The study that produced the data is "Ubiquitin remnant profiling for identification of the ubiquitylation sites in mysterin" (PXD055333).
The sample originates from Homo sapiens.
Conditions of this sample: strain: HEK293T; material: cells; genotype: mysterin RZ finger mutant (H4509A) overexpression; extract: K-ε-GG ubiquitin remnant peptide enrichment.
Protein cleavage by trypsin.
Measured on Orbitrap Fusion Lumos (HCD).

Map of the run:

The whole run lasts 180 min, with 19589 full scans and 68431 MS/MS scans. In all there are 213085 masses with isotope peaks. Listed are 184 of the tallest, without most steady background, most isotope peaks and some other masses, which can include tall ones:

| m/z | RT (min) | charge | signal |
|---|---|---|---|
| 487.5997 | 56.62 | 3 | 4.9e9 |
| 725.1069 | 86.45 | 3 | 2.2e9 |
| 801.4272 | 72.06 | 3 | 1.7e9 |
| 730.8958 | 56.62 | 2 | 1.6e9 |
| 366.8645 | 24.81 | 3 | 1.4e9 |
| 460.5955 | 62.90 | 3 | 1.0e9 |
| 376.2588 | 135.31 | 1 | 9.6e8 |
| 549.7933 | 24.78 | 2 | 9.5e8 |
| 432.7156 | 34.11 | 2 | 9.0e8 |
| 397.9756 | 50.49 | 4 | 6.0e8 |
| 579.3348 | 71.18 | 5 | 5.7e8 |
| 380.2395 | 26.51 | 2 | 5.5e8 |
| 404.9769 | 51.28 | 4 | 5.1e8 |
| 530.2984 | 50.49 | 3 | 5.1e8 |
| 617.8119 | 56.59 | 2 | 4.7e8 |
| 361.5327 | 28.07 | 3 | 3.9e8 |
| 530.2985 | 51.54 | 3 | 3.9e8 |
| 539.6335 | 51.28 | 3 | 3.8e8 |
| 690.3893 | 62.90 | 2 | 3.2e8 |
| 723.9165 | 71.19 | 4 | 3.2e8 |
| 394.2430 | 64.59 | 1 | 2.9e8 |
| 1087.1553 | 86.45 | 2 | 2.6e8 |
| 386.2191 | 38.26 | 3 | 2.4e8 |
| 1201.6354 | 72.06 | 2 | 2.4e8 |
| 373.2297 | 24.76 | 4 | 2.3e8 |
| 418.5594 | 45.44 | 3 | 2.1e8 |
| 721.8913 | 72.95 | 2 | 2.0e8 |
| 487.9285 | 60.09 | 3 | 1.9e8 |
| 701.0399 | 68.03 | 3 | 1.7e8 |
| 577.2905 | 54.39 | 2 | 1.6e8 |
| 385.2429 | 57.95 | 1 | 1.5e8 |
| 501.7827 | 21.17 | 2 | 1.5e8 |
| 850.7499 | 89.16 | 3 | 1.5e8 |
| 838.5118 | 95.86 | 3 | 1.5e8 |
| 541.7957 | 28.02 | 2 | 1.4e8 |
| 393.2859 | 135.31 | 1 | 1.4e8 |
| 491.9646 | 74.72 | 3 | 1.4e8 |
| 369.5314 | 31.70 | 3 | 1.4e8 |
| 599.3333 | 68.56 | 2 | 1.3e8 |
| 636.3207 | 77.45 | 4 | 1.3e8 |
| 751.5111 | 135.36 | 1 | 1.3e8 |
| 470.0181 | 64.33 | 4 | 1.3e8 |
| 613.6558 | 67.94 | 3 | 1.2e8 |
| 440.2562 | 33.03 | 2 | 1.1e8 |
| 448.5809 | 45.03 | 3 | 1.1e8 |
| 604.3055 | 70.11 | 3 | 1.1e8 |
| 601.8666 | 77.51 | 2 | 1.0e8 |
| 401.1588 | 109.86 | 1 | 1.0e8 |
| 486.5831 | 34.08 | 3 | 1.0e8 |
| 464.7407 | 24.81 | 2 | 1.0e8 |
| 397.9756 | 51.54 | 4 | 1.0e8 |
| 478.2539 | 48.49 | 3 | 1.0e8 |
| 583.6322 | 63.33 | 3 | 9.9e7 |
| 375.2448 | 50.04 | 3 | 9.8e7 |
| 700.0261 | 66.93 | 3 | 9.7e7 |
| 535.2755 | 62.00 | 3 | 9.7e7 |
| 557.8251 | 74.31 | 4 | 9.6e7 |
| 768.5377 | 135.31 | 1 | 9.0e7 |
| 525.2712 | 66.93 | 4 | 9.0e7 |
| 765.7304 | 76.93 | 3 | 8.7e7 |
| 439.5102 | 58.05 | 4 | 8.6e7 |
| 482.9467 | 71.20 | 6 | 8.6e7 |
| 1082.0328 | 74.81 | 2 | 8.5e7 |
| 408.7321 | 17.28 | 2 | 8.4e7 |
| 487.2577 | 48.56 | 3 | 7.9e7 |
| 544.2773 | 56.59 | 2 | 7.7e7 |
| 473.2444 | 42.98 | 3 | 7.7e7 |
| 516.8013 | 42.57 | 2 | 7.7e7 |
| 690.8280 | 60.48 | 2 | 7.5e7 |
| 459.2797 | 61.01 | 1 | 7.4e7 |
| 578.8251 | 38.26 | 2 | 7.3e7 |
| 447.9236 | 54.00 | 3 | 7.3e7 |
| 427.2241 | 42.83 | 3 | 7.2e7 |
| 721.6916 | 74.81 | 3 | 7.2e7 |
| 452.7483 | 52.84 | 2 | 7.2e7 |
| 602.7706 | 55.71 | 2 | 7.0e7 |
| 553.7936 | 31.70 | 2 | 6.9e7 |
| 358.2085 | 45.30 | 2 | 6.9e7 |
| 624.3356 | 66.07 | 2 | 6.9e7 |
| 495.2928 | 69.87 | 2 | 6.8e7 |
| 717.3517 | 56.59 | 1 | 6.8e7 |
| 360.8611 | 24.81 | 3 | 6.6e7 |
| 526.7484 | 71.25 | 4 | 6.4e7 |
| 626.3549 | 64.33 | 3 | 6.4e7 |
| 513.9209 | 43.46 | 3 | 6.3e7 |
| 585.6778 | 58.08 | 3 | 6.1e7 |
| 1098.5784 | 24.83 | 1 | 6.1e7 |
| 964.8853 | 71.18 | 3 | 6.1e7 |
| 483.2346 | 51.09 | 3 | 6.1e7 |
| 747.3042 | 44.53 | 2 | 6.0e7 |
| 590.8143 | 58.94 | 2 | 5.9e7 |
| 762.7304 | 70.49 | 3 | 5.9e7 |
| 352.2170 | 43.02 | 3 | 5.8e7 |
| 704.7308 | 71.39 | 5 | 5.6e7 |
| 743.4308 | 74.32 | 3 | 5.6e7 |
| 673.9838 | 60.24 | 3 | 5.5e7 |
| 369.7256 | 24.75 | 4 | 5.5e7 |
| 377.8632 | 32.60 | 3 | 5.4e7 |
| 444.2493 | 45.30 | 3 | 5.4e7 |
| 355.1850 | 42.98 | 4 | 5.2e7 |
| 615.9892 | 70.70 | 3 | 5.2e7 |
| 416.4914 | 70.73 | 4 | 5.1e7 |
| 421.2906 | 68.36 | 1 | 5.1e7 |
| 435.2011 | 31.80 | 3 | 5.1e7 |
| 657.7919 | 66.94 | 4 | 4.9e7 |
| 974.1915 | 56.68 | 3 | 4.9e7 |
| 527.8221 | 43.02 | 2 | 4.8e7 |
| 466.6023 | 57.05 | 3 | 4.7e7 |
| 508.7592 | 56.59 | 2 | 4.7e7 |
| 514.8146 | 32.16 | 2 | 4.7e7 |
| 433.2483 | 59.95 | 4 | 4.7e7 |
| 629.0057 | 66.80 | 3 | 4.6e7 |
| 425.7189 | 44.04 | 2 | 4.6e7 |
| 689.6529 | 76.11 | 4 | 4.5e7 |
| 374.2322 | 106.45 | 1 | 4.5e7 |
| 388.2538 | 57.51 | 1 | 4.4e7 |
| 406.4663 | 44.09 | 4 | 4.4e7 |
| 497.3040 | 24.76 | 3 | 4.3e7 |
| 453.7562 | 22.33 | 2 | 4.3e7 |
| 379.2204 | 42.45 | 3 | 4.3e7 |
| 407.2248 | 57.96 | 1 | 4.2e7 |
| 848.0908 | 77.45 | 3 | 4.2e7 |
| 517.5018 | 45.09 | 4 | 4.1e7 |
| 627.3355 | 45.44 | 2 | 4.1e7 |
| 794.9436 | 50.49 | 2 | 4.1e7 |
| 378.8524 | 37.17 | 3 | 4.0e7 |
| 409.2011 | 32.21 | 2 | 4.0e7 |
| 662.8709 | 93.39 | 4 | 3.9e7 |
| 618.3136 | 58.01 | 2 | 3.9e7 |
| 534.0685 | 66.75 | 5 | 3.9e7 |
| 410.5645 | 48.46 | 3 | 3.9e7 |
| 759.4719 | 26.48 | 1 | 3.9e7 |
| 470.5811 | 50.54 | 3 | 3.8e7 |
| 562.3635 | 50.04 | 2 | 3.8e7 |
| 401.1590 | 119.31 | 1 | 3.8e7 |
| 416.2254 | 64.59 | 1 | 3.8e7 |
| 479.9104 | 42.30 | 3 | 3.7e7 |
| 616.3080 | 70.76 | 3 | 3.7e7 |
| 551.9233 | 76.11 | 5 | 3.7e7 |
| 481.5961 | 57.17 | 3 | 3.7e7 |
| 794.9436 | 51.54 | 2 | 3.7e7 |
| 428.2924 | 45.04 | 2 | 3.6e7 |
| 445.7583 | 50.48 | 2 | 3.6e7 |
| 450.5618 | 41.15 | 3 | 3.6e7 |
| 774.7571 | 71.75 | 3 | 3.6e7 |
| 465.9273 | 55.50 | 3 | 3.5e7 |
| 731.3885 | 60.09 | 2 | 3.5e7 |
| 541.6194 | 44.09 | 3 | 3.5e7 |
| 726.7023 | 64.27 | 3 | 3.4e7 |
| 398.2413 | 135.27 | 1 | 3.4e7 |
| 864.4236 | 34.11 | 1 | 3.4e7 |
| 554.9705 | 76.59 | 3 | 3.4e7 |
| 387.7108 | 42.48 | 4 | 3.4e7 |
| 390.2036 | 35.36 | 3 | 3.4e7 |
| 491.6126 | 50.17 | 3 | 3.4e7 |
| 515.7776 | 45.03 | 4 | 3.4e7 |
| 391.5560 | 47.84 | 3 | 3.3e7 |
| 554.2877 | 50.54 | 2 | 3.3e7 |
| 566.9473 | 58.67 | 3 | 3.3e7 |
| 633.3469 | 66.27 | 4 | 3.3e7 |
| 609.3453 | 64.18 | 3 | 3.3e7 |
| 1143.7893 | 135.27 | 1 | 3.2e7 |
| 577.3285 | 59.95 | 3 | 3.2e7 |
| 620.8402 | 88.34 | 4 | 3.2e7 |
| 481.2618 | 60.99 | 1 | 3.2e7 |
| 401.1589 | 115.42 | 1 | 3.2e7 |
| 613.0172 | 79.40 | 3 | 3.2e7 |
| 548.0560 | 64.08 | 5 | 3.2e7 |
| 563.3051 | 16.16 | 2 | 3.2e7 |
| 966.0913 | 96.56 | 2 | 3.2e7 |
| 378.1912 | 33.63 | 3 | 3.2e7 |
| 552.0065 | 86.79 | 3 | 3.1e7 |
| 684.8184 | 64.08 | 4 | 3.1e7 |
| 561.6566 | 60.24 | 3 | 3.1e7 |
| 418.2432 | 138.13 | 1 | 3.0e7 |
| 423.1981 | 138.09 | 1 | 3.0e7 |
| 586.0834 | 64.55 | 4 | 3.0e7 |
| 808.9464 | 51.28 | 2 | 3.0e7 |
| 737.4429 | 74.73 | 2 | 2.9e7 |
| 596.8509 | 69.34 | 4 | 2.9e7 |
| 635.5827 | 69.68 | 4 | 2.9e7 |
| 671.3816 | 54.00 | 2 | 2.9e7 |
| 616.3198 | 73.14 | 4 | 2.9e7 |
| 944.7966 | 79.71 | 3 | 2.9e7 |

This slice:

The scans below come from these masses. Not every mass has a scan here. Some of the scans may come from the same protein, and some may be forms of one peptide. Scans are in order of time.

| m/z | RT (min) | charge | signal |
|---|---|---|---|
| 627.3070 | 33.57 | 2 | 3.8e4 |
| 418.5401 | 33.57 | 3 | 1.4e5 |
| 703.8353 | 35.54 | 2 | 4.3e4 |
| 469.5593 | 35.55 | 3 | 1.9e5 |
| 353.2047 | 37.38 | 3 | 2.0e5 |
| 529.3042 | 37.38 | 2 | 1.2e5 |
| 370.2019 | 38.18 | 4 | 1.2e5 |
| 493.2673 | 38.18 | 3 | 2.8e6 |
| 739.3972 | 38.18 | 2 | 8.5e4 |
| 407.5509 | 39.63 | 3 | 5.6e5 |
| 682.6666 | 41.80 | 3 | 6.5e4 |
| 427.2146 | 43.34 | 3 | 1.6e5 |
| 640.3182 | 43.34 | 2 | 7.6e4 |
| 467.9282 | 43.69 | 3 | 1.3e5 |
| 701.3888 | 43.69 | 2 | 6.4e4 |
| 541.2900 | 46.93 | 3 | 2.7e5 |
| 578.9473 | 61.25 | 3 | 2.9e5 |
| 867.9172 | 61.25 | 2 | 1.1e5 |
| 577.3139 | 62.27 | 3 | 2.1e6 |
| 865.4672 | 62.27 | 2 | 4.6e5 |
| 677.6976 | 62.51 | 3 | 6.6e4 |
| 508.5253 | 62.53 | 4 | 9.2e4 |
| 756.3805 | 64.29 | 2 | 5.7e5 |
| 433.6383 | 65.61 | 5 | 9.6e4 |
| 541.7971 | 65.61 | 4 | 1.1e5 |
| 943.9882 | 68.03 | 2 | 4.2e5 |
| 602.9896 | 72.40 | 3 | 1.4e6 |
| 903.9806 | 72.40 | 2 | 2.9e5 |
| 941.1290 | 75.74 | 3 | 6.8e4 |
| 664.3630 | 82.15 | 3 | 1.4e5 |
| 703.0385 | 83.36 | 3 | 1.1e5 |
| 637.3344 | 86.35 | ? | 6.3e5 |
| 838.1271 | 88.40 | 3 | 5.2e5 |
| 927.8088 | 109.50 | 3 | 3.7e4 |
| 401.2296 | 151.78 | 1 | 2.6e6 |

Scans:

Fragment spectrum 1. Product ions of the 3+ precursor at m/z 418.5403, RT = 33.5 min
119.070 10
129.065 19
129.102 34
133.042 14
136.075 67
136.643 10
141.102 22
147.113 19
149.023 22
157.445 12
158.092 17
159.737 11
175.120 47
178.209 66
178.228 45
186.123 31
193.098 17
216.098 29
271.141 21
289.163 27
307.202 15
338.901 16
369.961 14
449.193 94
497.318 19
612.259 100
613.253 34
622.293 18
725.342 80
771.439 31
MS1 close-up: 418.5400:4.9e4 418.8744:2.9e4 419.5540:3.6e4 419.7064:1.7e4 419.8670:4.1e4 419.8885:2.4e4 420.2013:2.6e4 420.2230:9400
Putative IDs: {"TNAK[GG]LYC[Carbamidomethyl]NR": "very high"}
Explained peaks: 133.04: imm. C(cam) | 136.08: imm. Y | 158.09: y1-NH3 | 175.12: y1 | 216.10: b2 | 289.16: y2 | 449.19: y3 | 612.26: y4 | 725.34: y5

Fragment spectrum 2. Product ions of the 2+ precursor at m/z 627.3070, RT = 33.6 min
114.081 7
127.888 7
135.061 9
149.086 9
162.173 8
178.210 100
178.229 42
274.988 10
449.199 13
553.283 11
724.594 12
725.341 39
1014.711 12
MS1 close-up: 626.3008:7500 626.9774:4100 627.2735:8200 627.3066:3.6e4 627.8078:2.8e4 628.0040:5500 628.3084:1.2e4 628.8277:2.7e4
Putative IDs: {"TNAK[GG]LYC[Carbamidomethyl]NR": "high"}
Explained peaks: 449.20: y3 | 725.34: y5

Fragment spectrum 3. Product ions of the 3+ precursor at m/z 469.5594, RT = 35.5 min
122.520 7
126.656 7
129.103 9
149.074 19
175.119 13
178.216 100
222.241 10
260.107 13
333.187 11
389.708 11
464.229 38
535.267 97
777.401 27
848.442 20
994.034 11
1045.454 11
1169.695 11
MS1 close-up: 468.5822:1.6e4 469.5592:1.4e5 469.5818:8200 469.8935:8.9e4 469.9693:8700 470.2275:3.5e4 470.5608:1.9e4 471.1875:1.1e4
Putative IDs: {"MQANNAK[GG]AMSAR": "very high"}
Explained peaks: 175.12: y1 | 260.11: b2 | 333.19: y3 | 464.23: y4 | 535.27: y5 | 777.40: y6 | 848.44: y7

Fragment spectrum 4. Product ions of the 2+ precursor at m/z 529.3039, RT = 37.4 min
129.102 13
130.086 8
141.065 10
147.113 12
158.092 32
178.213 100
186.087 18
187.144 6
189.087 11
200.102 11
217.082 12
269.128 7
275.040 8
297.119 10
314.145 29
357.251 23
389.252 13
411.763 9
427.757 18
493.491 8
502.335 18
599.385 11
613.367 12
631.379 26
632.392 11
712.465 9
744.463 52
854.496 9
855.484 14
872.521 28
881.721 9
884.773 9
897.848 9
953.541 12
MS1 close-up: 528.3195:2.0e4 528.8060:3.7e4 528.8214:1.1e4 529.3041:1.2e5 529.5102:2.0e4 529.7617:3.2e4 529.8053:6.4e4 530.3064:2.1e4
Putative IDs: {"NAQLELK[GG]K": "very high"}
Explained peaks: 129.10: y1-H2O | 130.09: y1-NH3 | 147.11: y1 | 158.09: a2 | 186.09: b2 | 200.10: internal AQ | 297.12: b3-NH3 | 314.15: b3 | 389.25: y2 | 427.76: y6-H2O^2 | 502.34: y3 | 613.37: y4-H2O | 631.38: y4 | 744.46: y5 | 872.52: y6

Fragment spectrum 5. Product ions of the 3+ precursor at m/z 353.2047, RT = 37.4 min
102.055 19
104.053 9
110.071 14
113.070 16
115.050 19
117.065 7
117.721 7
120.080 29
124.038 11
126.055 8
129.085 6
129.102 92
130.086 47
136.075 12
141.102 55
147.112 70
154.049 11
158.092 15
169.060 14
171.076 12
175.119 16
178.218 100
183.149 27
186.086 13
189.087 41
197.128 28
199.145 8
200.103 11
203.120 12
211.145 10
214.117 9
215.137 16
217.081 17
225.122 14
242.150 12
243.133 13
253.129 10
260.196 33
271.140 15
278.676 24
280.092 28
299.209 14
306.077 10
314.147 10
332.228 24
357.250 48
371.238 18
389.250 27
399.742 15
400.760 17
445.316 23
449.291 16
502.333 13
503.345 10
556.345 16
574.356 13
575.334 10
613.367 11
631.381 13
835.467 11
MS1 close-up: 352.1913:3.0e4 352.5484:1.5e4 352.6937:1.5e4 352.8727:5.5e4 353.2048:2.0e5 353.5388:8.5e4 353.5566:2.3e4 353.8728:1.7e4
Same neutral mass as scan 4, at another charge and at about the same time. Shared peaks include scan 4's b2, b3, y1, y2, y3 and y4.
Putative IDs: {"NAQLELK[GG]K": "very high"}
Explained peaks: 102.06: imm. E | 129.10: y1-H2O | 130.09: y1-NH3 | 147.11: y1 | 158.09: a2 | 169.06: b2-NH3 | 186.09: b2 | 314.15: b3 | 371.24: y2-H2O | 389.25: y2 | 502.33: y3 | 613.37: y4-H2O | 631.38: y4

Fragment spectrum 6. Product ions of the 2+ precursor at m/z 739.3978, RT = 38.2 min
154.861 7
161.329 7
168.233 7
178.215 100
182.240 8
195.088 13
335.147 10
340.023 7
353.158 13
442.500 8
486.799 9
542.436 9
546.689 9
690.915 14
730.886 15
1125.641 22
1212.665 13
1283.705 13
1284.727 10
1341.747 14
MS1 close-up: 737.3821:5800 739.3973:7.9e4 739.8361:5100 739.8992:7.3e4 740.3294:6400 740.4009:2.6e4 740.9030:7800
Putative IDs: {"HGASPELQK[GG]QIR": "high"}
Explained peaks: 195.09: b2 | 335.15: b4-H2O | 353.16: b4 | 730.89: p-NH3^2 | 1125.64: y8 | 1212.67: y9 | 1283.71: y10

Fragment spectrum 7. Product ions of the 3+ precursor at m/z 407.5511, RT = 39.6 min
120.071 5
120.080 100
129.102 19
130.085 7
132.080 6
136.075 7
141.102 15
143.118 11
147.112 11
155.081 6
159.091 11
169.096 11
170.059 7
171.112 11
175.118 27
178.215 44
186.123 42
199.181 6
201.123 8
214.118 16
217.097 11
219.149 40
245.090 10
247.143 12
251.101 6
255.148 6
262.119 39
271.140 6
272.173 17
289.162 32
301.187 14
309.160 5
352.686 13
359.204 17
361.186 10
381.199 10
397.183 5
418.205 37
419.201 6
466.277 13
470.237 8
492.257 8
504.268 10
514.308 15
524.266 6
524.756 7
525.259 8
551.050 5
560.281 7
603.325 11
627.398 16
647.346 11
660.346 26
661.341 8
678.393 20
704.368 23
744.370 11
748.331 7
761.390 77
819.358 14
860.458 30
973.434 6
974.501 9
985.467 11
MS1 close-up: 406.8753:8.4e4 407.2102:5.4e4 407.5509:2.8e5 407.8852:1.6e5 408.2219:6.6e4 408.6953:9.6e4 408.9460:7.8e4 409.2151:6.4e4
Putative IDs: {"VFNVTK[GG]ENR": "very high"}
Explained peaks: 120.08: imm. F | 175.12: y1 | 186.12: internal NV-CO | 201.12: internal VT | 214.12: internal NV | 219.15: a2 | 247.14: b2 | 262.12: internal FN | 289.16: y2 | 361.19: b3 | 381.20: y5^2 | 418.21: y3 | 660.35: y4 | 744.37: y5-NH3 | 761.39: y5 | 860.46: y6 | 974.50: y7

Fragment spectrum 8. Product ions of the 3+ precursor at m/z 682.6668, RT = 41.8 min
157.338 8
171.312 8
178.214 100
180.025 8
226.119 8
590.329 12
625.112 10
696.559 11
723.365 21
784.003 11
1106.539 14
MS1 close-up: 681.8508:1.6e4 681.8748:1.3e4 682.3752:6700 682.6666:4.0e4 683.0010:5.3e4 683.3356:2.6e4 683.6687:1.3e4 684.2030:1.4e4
Putative IDs: {"ATAQDNPK[GG]SATEQSGTGIR": "low"}
Explained peaks: 226.12: b3-H2O | 590.33: y6 | 723.37: y13^2 | 1106.54: y11

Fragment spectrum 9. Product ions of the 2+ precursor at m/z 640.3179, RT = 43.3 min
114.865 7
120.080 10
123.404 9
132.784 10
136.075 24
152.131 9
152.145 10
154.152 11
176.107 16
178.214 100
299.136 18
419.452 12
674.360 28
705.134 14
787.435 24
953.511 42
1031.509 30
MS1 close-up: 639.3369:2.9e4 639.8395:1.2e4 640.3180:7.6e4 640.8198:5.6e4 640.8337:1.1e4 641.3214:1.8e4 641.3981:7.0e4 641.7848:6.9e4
Putative IDs: {"FTDELEQK[GG]R": "high"}
Explained peaks: 120.08: imm. F | 674.36: y4 | 787.44: y5 | 1031.51: y7

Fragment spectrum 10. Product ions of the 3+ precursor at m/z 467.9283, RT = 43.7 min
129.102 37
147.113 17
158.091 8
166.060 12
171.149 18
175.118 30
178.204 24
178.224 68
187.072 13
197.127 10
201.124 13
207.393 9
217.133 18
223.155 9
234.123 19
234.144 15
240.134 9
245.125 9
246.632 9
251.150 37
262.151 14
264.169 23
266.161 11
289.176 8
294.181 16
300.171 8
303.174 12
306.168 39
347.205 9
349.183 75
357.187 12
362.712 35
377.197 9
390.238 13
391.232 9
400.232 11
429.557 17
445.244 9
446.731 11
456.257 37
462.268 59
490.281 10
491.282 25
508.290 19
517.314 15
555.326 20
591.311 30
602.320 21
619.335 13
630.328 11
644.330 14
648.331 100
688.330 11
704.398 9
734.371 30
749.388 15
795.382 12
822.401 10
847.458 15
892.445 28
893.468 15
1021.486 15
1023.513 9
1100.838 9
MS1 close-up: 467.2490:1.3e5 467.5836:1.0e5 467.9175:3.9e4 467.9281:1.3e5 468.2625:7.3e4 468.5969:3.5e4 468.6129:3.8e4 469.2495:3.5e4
Putative IDs: {"GGK[GG]VVLDQTGVSK": "very high"}
Explained peaks: 129.10: y1-H2O | 147.11: y1 | 234.14: y2 | 357.19: b3 | 390.24: y4 | 456.26: b4 | 491.28: y5 | 555.33: b5 | 602.32: y6-NH3 | 619.34: y6 | 734.37: y7 | 847.46: y8 | 893.47: b8-H2O

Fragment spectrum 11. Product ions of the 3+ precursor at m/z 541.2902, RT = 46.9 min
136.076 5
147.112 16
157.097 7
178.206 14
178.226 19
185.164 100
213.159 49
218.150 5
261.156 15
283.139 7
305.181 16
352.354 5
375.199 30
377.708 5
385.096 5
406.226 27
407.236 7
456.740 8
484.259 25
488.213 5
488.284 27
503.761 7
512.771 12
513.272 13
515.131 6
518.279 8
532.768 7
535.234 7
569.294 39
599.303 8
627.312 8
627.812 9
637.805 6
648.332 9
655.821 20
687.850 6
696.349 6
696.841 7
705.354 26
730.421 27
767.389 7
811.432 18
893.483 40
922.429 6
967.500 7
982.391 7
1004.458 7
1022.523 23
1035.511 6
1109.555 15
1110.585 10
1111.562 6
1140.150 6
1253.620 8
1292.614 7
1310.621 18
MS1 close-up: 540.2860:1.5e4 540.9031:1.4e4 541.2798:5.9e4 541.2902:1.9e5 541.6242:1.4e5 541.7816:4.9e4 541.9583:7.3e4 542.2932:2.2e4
Putative IDs: {"VIVGGSSEYK[GG]INNK": "very high"}
Explained peaks: 136.08: imm. Y | 147.11: y1 | 157.10: internal VG | 185.16: a2 | 213.16: b2 | 261.16: y2 | 375.20: y3 | 488.28: y4 | 627.31: y10^2 | 627.81: y10^2 13C | 648.33: internal EYK[GG]I | 655.82: y11^2 | 696.35: y12-H2O^2 | 696.84: y12-NH3^2 | 705.35: y12^2 | 730.42: y5 | 811.43: p^2 | 893.48: y6 | 1022.52: y7 | 1109.56: y8 | 1253.62: y10 | 1292.61: y11-H2O | 1310.62: y11

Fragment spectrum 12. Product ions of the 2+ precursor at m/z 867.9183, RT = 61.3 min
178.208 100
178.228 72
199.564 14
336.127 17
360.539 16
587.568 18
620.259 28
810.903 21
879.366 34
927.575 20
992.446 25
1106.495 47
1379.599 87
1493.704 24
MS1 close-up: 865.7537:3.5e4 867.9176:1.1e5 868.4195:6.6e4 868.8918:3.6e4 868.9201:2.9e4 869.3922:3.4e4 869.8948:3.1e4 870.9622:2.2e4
Putative IDs: {"K[GG]LC[Carbamidomethyl]LNIC[Carbamidomethyl]VGESGDR": "high"}
Explained peaks: 620.26: y6 | 879.37: y8 | 992.45: y9 | 1106.50: y10 | 1379.60: y12

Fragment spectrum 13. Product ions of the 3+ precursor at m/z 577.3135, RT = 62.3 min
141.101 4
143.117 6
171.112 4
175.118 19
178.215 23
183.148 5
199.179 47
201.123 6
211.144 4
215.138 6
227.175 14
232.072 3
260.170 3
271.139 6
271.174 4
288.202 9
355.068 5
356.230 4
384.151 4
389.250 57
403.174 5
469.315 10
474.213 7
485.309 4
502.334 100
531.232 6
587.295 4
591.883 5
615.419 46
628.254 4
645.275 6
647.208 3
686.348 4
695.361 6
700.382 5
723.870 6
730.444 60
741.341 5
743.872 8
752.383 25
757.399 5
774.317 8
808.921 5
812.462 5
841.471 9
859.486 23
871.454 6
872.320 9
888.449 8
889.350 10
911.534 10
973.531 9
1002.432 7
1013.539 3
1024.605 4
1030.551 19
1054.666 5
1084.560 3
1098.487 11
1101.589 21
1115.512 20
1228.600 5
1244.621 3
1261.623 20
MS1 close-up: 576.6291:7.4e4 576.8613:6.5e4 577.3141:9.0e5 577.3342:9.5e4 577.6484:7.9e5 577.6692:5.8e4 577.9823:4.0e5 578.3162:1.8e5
Putative IDs: {"ILK[GG]C[Carbamidomethyl]AGNEDIITLR": "very high"}
Explained peaks: 175.12: y1 | 199.18: a2 | 215.14: internal IT | 227.18: b2 | 271.17: y2-NH3 | 288.20: y2 | 356.23: internal LK[GG] | 389.25: y3 | 403.17: internal K[GG]C[Carbamidomethyl] | 469.32: b3 | 474.21: internal K[GG]C[Carbamidomethyl]A | 485.31: y4-NH3 | 502.33: y4 | 531.23: internal K[GG]C[Carbamidomethyl]AG | 587.30: internal LK[GG]C[Carbamidomethyl]A | 615.42: y5 | 700.38: b5 | 730.44: y6 | 743.87: y12-NH3^2 | 752.38: y12^2 | 757.40: b6 | 808.92: y13^2 | 841.47: y7-H2O | 859.49: y7 | 973.53: y8 | 1030.55: y9 | 1084.56: y10-NH3 | 1098.49: b9-NH3 | 1101.59: y10 | 1115.51: b9 | 1228.60: b10 | 1261.62: y11

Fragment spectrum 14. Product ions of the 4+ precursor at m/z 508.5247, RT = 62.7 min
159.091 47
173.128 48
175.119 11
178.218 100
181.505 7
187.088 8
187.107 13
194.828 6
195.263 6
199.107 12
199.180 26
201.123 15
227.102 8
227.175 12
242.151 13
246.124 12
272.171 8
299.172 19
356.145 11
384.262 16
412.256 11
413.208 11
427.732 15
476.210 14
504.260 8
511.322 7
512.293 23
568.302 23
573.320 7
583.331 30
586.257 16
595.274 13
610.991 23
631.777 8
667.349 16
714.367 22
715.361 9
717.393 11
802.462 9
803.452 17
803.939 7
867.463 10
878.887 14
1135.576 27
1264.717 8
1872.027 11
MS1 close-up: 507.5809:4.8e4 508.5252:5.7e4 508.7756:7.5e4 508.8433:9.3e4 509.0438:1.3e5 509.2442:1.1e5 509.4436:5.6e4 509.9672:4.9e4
Putative IDs: {"TVPEELVKPEELSK[GG]YR": "high"}
Explained peaks: 173.13: a2 | 175.12: y1 | 201.12: b2 | 356.15: internal PEE | 504.26: p-NH3^4 | 568.30: y8^2 | 610.99: y14^3 | 667.35: y4 | 717.39: b13-H2O^2 | 867.46: y13^2 | 1135.58: y8

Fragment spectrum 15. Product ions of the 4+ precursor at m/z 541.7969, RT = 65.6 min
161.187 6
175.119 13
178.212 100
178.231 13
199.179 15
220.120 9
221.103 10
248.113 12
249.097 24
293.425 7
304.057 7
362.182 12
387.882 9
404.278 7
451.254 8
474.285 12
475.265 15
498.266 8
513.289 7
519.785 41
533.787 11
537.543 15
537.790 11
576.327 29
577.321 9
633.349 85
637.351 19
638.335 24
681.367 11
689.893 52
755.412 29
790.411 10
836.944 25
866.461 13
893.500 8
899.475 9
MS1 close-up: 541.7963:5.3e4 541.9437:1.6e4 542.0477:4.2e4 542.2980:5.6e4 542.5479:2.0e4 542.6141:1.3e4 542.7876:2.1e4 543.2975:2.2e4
Putative IDs: {"QHLIYMLNLHRPTC[Carbamidomethyl]IVR": "very high"}
Explained peaks: 175.12: y1 | 248.11: b2-H2O | 249.10: b2-NH3 | 362.18: b3-NH3 | 451.25: y7^2 | 474.29: b4-H2O | 475.27: b4-NH3 | 498.27: b8-H2O^2 | 519.79: y8^2 | 537.54: p-NH3^4 | 537.79: p-NH3^4 13C | 576.33: y9^2 | 633.35: y10^2 | 637.35: b5-H2O | 638.34: b5-NH3 | 689.89: y11^2 | 755.41: y12^2 | 836.94: y13^2 | 899.48: b7

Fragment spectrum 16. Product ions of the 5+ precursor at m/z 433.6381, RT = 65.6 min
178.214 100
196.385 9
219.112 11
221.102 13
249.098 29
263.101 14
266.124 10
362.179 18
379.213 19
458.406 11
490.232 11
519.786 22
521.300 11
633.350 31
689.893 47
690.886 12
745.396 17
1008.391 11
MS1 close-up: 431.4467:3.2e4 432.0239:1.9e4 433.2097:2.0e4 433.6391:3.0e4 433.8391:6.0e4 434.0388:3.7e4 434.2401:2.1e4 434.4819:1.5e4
The same neutral mass as scan 15, at another charge and at about the same time. Recurring here: that scan's y8^2, y10^2 and y11^2.
Putative IDs: {"QHLIYMLNLHRPTC[Carbamidomethyl]IVR": "high"}
Explained peaks: 249.10: b2-NH3 | 266.12: b2 | 362.18: b3-NH3 | 379.21: b3 | 519.79: y8^2 | 521.30: internal NLHR | 633.35: y10^2 | 689.89: y11^2 | 745.40: y6

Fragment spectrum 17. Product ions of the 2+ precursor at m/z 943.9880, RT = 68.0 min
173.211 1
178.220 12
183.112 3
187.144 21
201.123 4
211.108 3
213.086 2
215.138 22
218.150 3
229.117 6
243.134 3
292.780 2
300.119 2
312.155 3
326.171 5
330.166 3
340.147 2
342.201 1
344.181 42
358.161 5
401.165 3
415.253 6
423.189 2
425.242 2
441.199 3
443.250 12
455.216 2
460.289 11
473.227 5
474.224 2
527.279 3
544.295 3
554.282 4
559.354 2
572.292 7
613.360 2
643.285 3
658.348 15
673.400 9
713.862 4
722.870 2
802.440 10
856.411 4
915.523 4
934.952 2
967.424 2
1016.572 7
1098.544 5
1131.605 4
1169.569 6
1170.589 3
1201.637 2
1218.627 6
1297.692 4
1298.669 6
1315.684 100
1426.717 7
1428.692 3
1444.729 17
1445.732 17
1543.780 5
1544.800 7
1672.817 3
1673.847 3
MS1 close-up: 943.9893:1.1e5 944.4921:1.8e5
Putative IDs: {"DLTLEENQVKK[GG]YHR": "low", "DLTLEENQVK[GG]KYHR": "very low"}
The doubt is over which residue is modified.
Explained peaks for the leading candidate: 187.14: internal LT-CO | 201.12: a2 | 211.11: b2-H2O | 215.14: internal LT | 229.12: b2 | 243.13: internal LE | 312.16: b3-H2O | 326.17: internal TLE-H2O | 330.17: b3 | 344.18: internal TLE | 415.25: a4 | 425.24: b4-H2O | 443.25: b4 | 473.23: internal TLEE | 544.30: a5 | 554.28: b5-H2O | 572.29: b5 | 658.35: y9^2 | 713.86: y10-H2O^2 | 722.87: y10^2 | 1170.59: b10 | 1298.67: y9-NH3 | 1315.68: y9 | 1426.72: y10-H2O | 1444.73: y10 | 1445.73: y10 13C

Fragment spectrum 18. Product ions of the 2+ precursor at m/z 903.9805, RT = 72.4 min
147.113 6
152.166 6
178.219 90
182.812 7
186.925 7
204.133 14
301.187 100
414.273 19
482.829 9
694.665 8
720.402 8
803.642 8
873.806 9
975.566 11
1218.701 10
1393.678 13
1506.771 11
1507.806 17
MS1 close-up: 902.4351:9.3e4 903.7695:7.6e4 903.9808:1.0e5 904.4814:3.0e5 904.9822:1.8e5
Putative IDs: {"WFQQK[GG]YDGIILPGK": "high"}
Explained peaks: 147.11: y1 | 204.13: y2 | 301.19: y3 | 414.27: y4 | 975.57: y9 | 1393.68: b10 | 1506.77: b11

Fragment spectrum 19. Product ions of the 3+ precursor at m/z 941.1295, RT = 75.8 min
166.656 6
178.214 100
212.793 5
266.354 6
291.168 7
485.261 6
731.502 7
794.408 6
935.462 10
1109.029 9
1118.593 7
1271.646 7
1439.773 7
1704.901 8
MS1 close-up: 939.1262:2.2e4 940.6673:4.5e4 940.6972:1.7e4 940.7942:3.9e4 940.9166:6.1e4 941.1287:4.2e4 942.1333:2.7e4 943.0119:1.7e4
Putative IDs: {"YRREM[Oxidation]LAHGGGREPM[Oxidation]LMVEGMLQK": "very low", "YRREMLAHGGGREPMLM[Oxidation]VEGM[Oxidation]LQK": "very low", "YRREMLAHGGGREPM[Oxidation]LMVEGM[Oxidation]LQK": "very low", "YRREMLAHGGGREPM[Oxidation]LM[Oxidation]VEGMLQK": "very low"}
The doubt is over which residue is modified.
Explained peaks for the leading candidate: 935.46: y8 | 1109.03: y20^2

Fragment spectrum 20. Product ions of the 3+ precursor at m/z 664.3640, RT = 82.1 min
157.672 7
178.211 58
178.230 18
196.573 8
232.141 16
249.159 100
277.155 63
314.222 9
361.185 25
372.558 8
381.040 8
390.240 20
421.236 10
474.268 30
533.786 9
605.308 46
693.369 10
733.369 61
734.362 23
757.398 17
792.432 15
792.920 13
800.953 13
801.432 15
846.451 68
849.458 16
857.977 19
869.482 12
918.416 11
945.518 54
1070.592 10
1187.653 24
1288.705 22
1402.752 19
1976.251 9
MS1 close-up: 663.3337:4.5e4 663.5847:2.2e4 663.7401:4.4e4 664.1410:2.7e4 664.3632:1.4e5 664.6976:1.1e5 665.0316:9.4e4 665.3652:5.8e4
Putative IDs: {"LYLAQNTK[GG]VLQMLEGR": "very high"}
Explained peaks: 232.14: y2 | 249.16: a2 | 277.16: b2 | 361.19: y3 | 390.24: b3 | 474.27: y4 | 605.31: y5 | 693.37: y11-NH3^2 | 733.37: y6 | 757.40: y12-NH3^2 | 792.43: y13-H2O^2 | 792.92: y13-NH3^2 | 801.43: y13^2 | 846.45: y7 | 849.46: y14-NH3^2 | 857.98: y14^2 | 945.52: y8 | 1187.65: y9 | 1288.71: y10 | 1402.75: y11

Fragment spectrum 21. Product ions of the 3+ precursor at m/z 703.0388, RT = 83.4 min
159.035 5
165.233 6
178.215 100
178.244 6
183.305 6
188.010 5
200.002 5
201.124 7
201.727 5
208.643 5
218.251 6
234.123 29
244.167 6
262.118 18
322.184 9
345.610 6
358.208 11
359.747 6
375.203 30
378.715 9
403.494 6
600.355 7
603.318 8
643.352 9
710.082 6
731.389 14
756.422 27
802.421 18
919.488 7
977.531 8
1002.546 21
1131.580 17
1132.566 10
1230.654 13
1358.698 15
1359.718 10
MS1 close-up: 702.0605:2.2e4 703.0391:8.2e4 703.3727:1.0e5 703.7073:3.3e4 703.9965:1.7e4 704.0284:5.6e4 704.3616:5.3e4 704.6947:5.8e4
Putative IDs: {"NFLVFQGAVESIAMK[GG]NPK": "very high"}
Explained peaks: 201.12: internal SI | 234.12: a2 | 244.17: y2 | 262.12: b2 | 358.21: y3 | 375.20: b3 | 600.36: y4 | 603.32: b5-H2O | 731.39: y5 | 802.42: y6 | 1002.55: y8 | 1131.58: y9 | 1230.65: y10 | 1358.70: y12 | 1359.72: b13-NH3

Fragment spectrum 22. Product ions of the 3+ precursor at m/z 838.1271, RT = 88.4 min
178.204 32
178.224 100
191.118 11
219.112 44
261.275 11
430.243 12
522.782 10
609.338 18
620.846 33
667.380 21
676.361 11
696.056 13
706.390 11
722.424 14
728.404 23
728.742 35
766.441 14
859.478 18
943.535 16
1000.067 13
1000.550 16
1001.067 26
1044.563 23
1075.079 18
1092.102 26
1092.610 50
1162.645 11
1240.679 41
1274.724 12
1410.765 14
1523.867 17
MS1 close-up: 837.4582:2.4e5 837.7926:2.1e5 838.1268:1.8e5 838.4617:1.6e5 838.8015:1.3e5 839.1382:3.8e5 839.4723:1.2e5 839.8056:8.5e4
Putative IDs: {"VWLIDDILEK[GG]INSHLPSHIR": "high"}
Explained peaks: 430.24: y7^2 | 609.34: y5 | 722.42: y6 | 859.48: y7 | 1044.56: b17^2

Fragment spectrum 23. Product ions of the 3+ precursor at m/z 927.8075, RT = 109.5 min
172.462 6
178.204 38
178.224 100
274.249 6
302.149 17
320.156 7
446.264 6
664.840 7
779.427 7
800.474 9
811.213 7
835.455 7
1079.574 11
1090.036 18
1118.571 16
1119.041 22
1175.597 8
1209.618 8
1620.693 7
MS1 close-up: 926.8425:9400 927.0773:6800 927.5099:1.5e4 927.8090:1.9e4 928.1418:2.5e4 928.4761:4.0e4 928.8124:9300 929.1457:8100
Putative IDs: {"FTAIIGPN[Deamidated]GSGK[GG]SNLMDAISFVLGEK": "moderate", "FTAIIGPNGSGK[GG]SN[Deamidated]LMDAISFVLGEK": "very low"}
Explained peaks for the leading candidate: 302.15: b3-H2O | 320.16: b3 | 446.26: y4 | 664.84: b13-NH3^2 | 779.43: y7 | 1090.04: y20^2 | 1118.57: y21^2 | 1119.04: b21^2 | 1209.62: y11

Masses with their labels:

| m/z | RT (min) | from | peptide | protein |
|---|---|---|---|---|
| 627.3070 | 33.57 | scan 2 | TNAK[GG]LYC[Carbamidomethyl]NR | DNAJC7 |
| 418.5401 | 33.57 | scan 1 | TNAK[GG]LYC[Carbamidomethyl]NR | DNAJC7 |
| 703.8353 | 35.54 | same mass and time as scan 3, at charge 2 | MQANNAK[GG]AMSAR | RPL29 |
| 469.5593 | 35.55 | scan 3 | MQANNAK[GG]AMSAR | RPL29 |
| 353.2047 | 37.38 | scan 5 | NAQLELK[GG]K | DNAJC7 |
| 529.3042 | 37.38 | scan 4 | NAQLELK[GG]K | DNAJC7 |
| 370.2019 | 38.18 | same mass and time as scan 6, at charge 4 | HGASPELQK[GG]QIR | PEX11B |
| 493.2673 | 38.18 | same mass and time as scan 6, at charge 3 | HGASPELQK[GG]QIR | PEX11B |
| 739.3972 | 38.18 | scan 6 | HGASPELQK[GG]QIR | PEX11B |
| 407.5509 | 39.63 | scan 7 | VFNVTK[GG]ENR | NTPCR |
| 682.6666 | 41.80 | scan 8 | ATAQDNPK[GG]SATEQSGTGIR (uncertain) | AIFM1, if the peptide is right |
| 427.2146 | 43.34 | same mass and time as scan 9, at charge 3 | FTDELEQK[GG]R | TRNAU1AP |
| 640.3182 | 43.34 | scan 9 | FTDELEQK[GG]R | TRNAU1AP |
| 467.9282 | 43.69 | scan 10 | GGK[GG]VVLDQTGVSK | TRNAU1AP |
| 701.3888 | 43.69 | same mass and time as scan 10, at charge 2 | GGK[GG]VVLDQTGVSK | TRNAU1AP |
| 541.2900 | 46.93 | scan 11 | VIVGGSSEYK[GG]INNK | SMC1A |
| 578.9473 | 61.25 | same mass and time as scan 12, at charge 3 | K[GG]LC[Carbamidomethyl]LNIC[Carbamidomethyl]VGESGDR | RPL11 |
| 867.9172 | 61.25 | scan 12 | K[GG]LC[Carbamidomethyl]LNIC[Carbamidomethyl]VGESGDR | RPL11 |
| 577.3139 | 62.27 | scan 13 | ILK[GG]C[Carbamidomethyl]AGNEDIITLR | PCNA |
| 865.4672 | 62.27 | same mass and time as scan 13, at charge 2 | ILK[GG]C[Carbamidomethyl]AGNEDIITLR | PCNA |
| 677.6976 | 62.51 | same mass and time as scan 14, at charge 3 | TVPEELVKPEELSK[GG]YR | PRPF19 |
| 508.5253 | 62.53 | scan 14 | TVPEELVKPEELSK[GG]YR | PRPF19 |
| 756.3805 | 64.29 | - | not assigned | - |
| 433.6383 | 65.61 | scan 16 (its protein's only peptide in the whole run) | QHLIYMLNLHRPTC[Carbamidomethyl]IVR | ATF3 (rests on one peptide) |
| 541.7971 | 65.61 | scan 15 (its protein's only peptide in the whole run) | QHLIYMLNLHRPTC[Carbamidomethyl]IVR | ATF3 (rests on one peptide) |
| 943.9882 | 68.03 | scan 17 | DLTLEENQVKK[GG]YHR (site uncertain) | SMC1A |
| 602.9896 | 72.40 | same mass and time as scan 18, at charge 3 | WFQQK[GG]YDGIILPGK | RPL11 |
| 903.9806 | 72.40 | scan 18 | WFQQK[GG]YDGIILPGK | RPL11 |
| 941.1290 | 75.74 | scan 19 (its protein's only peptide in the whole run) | YRREM[Oxidation]LAHGGGREPM[Oxidation]LMVEGMLQK (only a guess) | MIPEP, if the peptide is right (rests on one peptide) |
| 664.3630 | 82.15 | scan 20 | LYLAQNTK[GG]VLQMLEGR | ARMC9 |
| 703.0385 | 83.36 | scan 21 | NFLVFQGAVESIAMK[GG]NPK | SMC1A |
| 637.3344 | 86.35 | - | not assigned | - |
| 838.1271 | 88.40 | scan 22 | VWLIDDILEK[GG]INSHLPSHIR | PUS1 |
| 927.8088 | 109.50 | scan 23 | FTAIIGPN[Deamidated]GSGK[GG]SNLMDAISFVLGEK (uncertain) | SMC1A, if the peptide is right |
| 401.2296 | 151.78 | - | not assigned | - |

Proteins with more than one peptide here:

- Scans 1, 2, 4 and 5: 2 peptides of DnaJ homolog subfamily C member 7 (DNAJC7, Q99615). These scans cover residues 292-300 and 369-376 of its 494 residues.
- Scans 9 and 10: 2 peptides of tRNA selenocysteine 1-associated protein 1 (TRNAU1AP, Q9NX07). These scans cover residues 125-137 and 144-152 of its 287 residues.
- Scans 11, 17 and 21: 3 peptides of Structural maintenance of chromosomes protein 1A (SMC1A, Q14683). These scans cover residues 97-110, 132-149 and 364-377 of its 1233 residues. Scan 23 may belong here too.
- Scans 12 and 18: 2 peptides of Large ribosomal subunit protein uL5 (RPL11, P62913). These scans cover residues 19-32 and 165-178 of its 178 residues.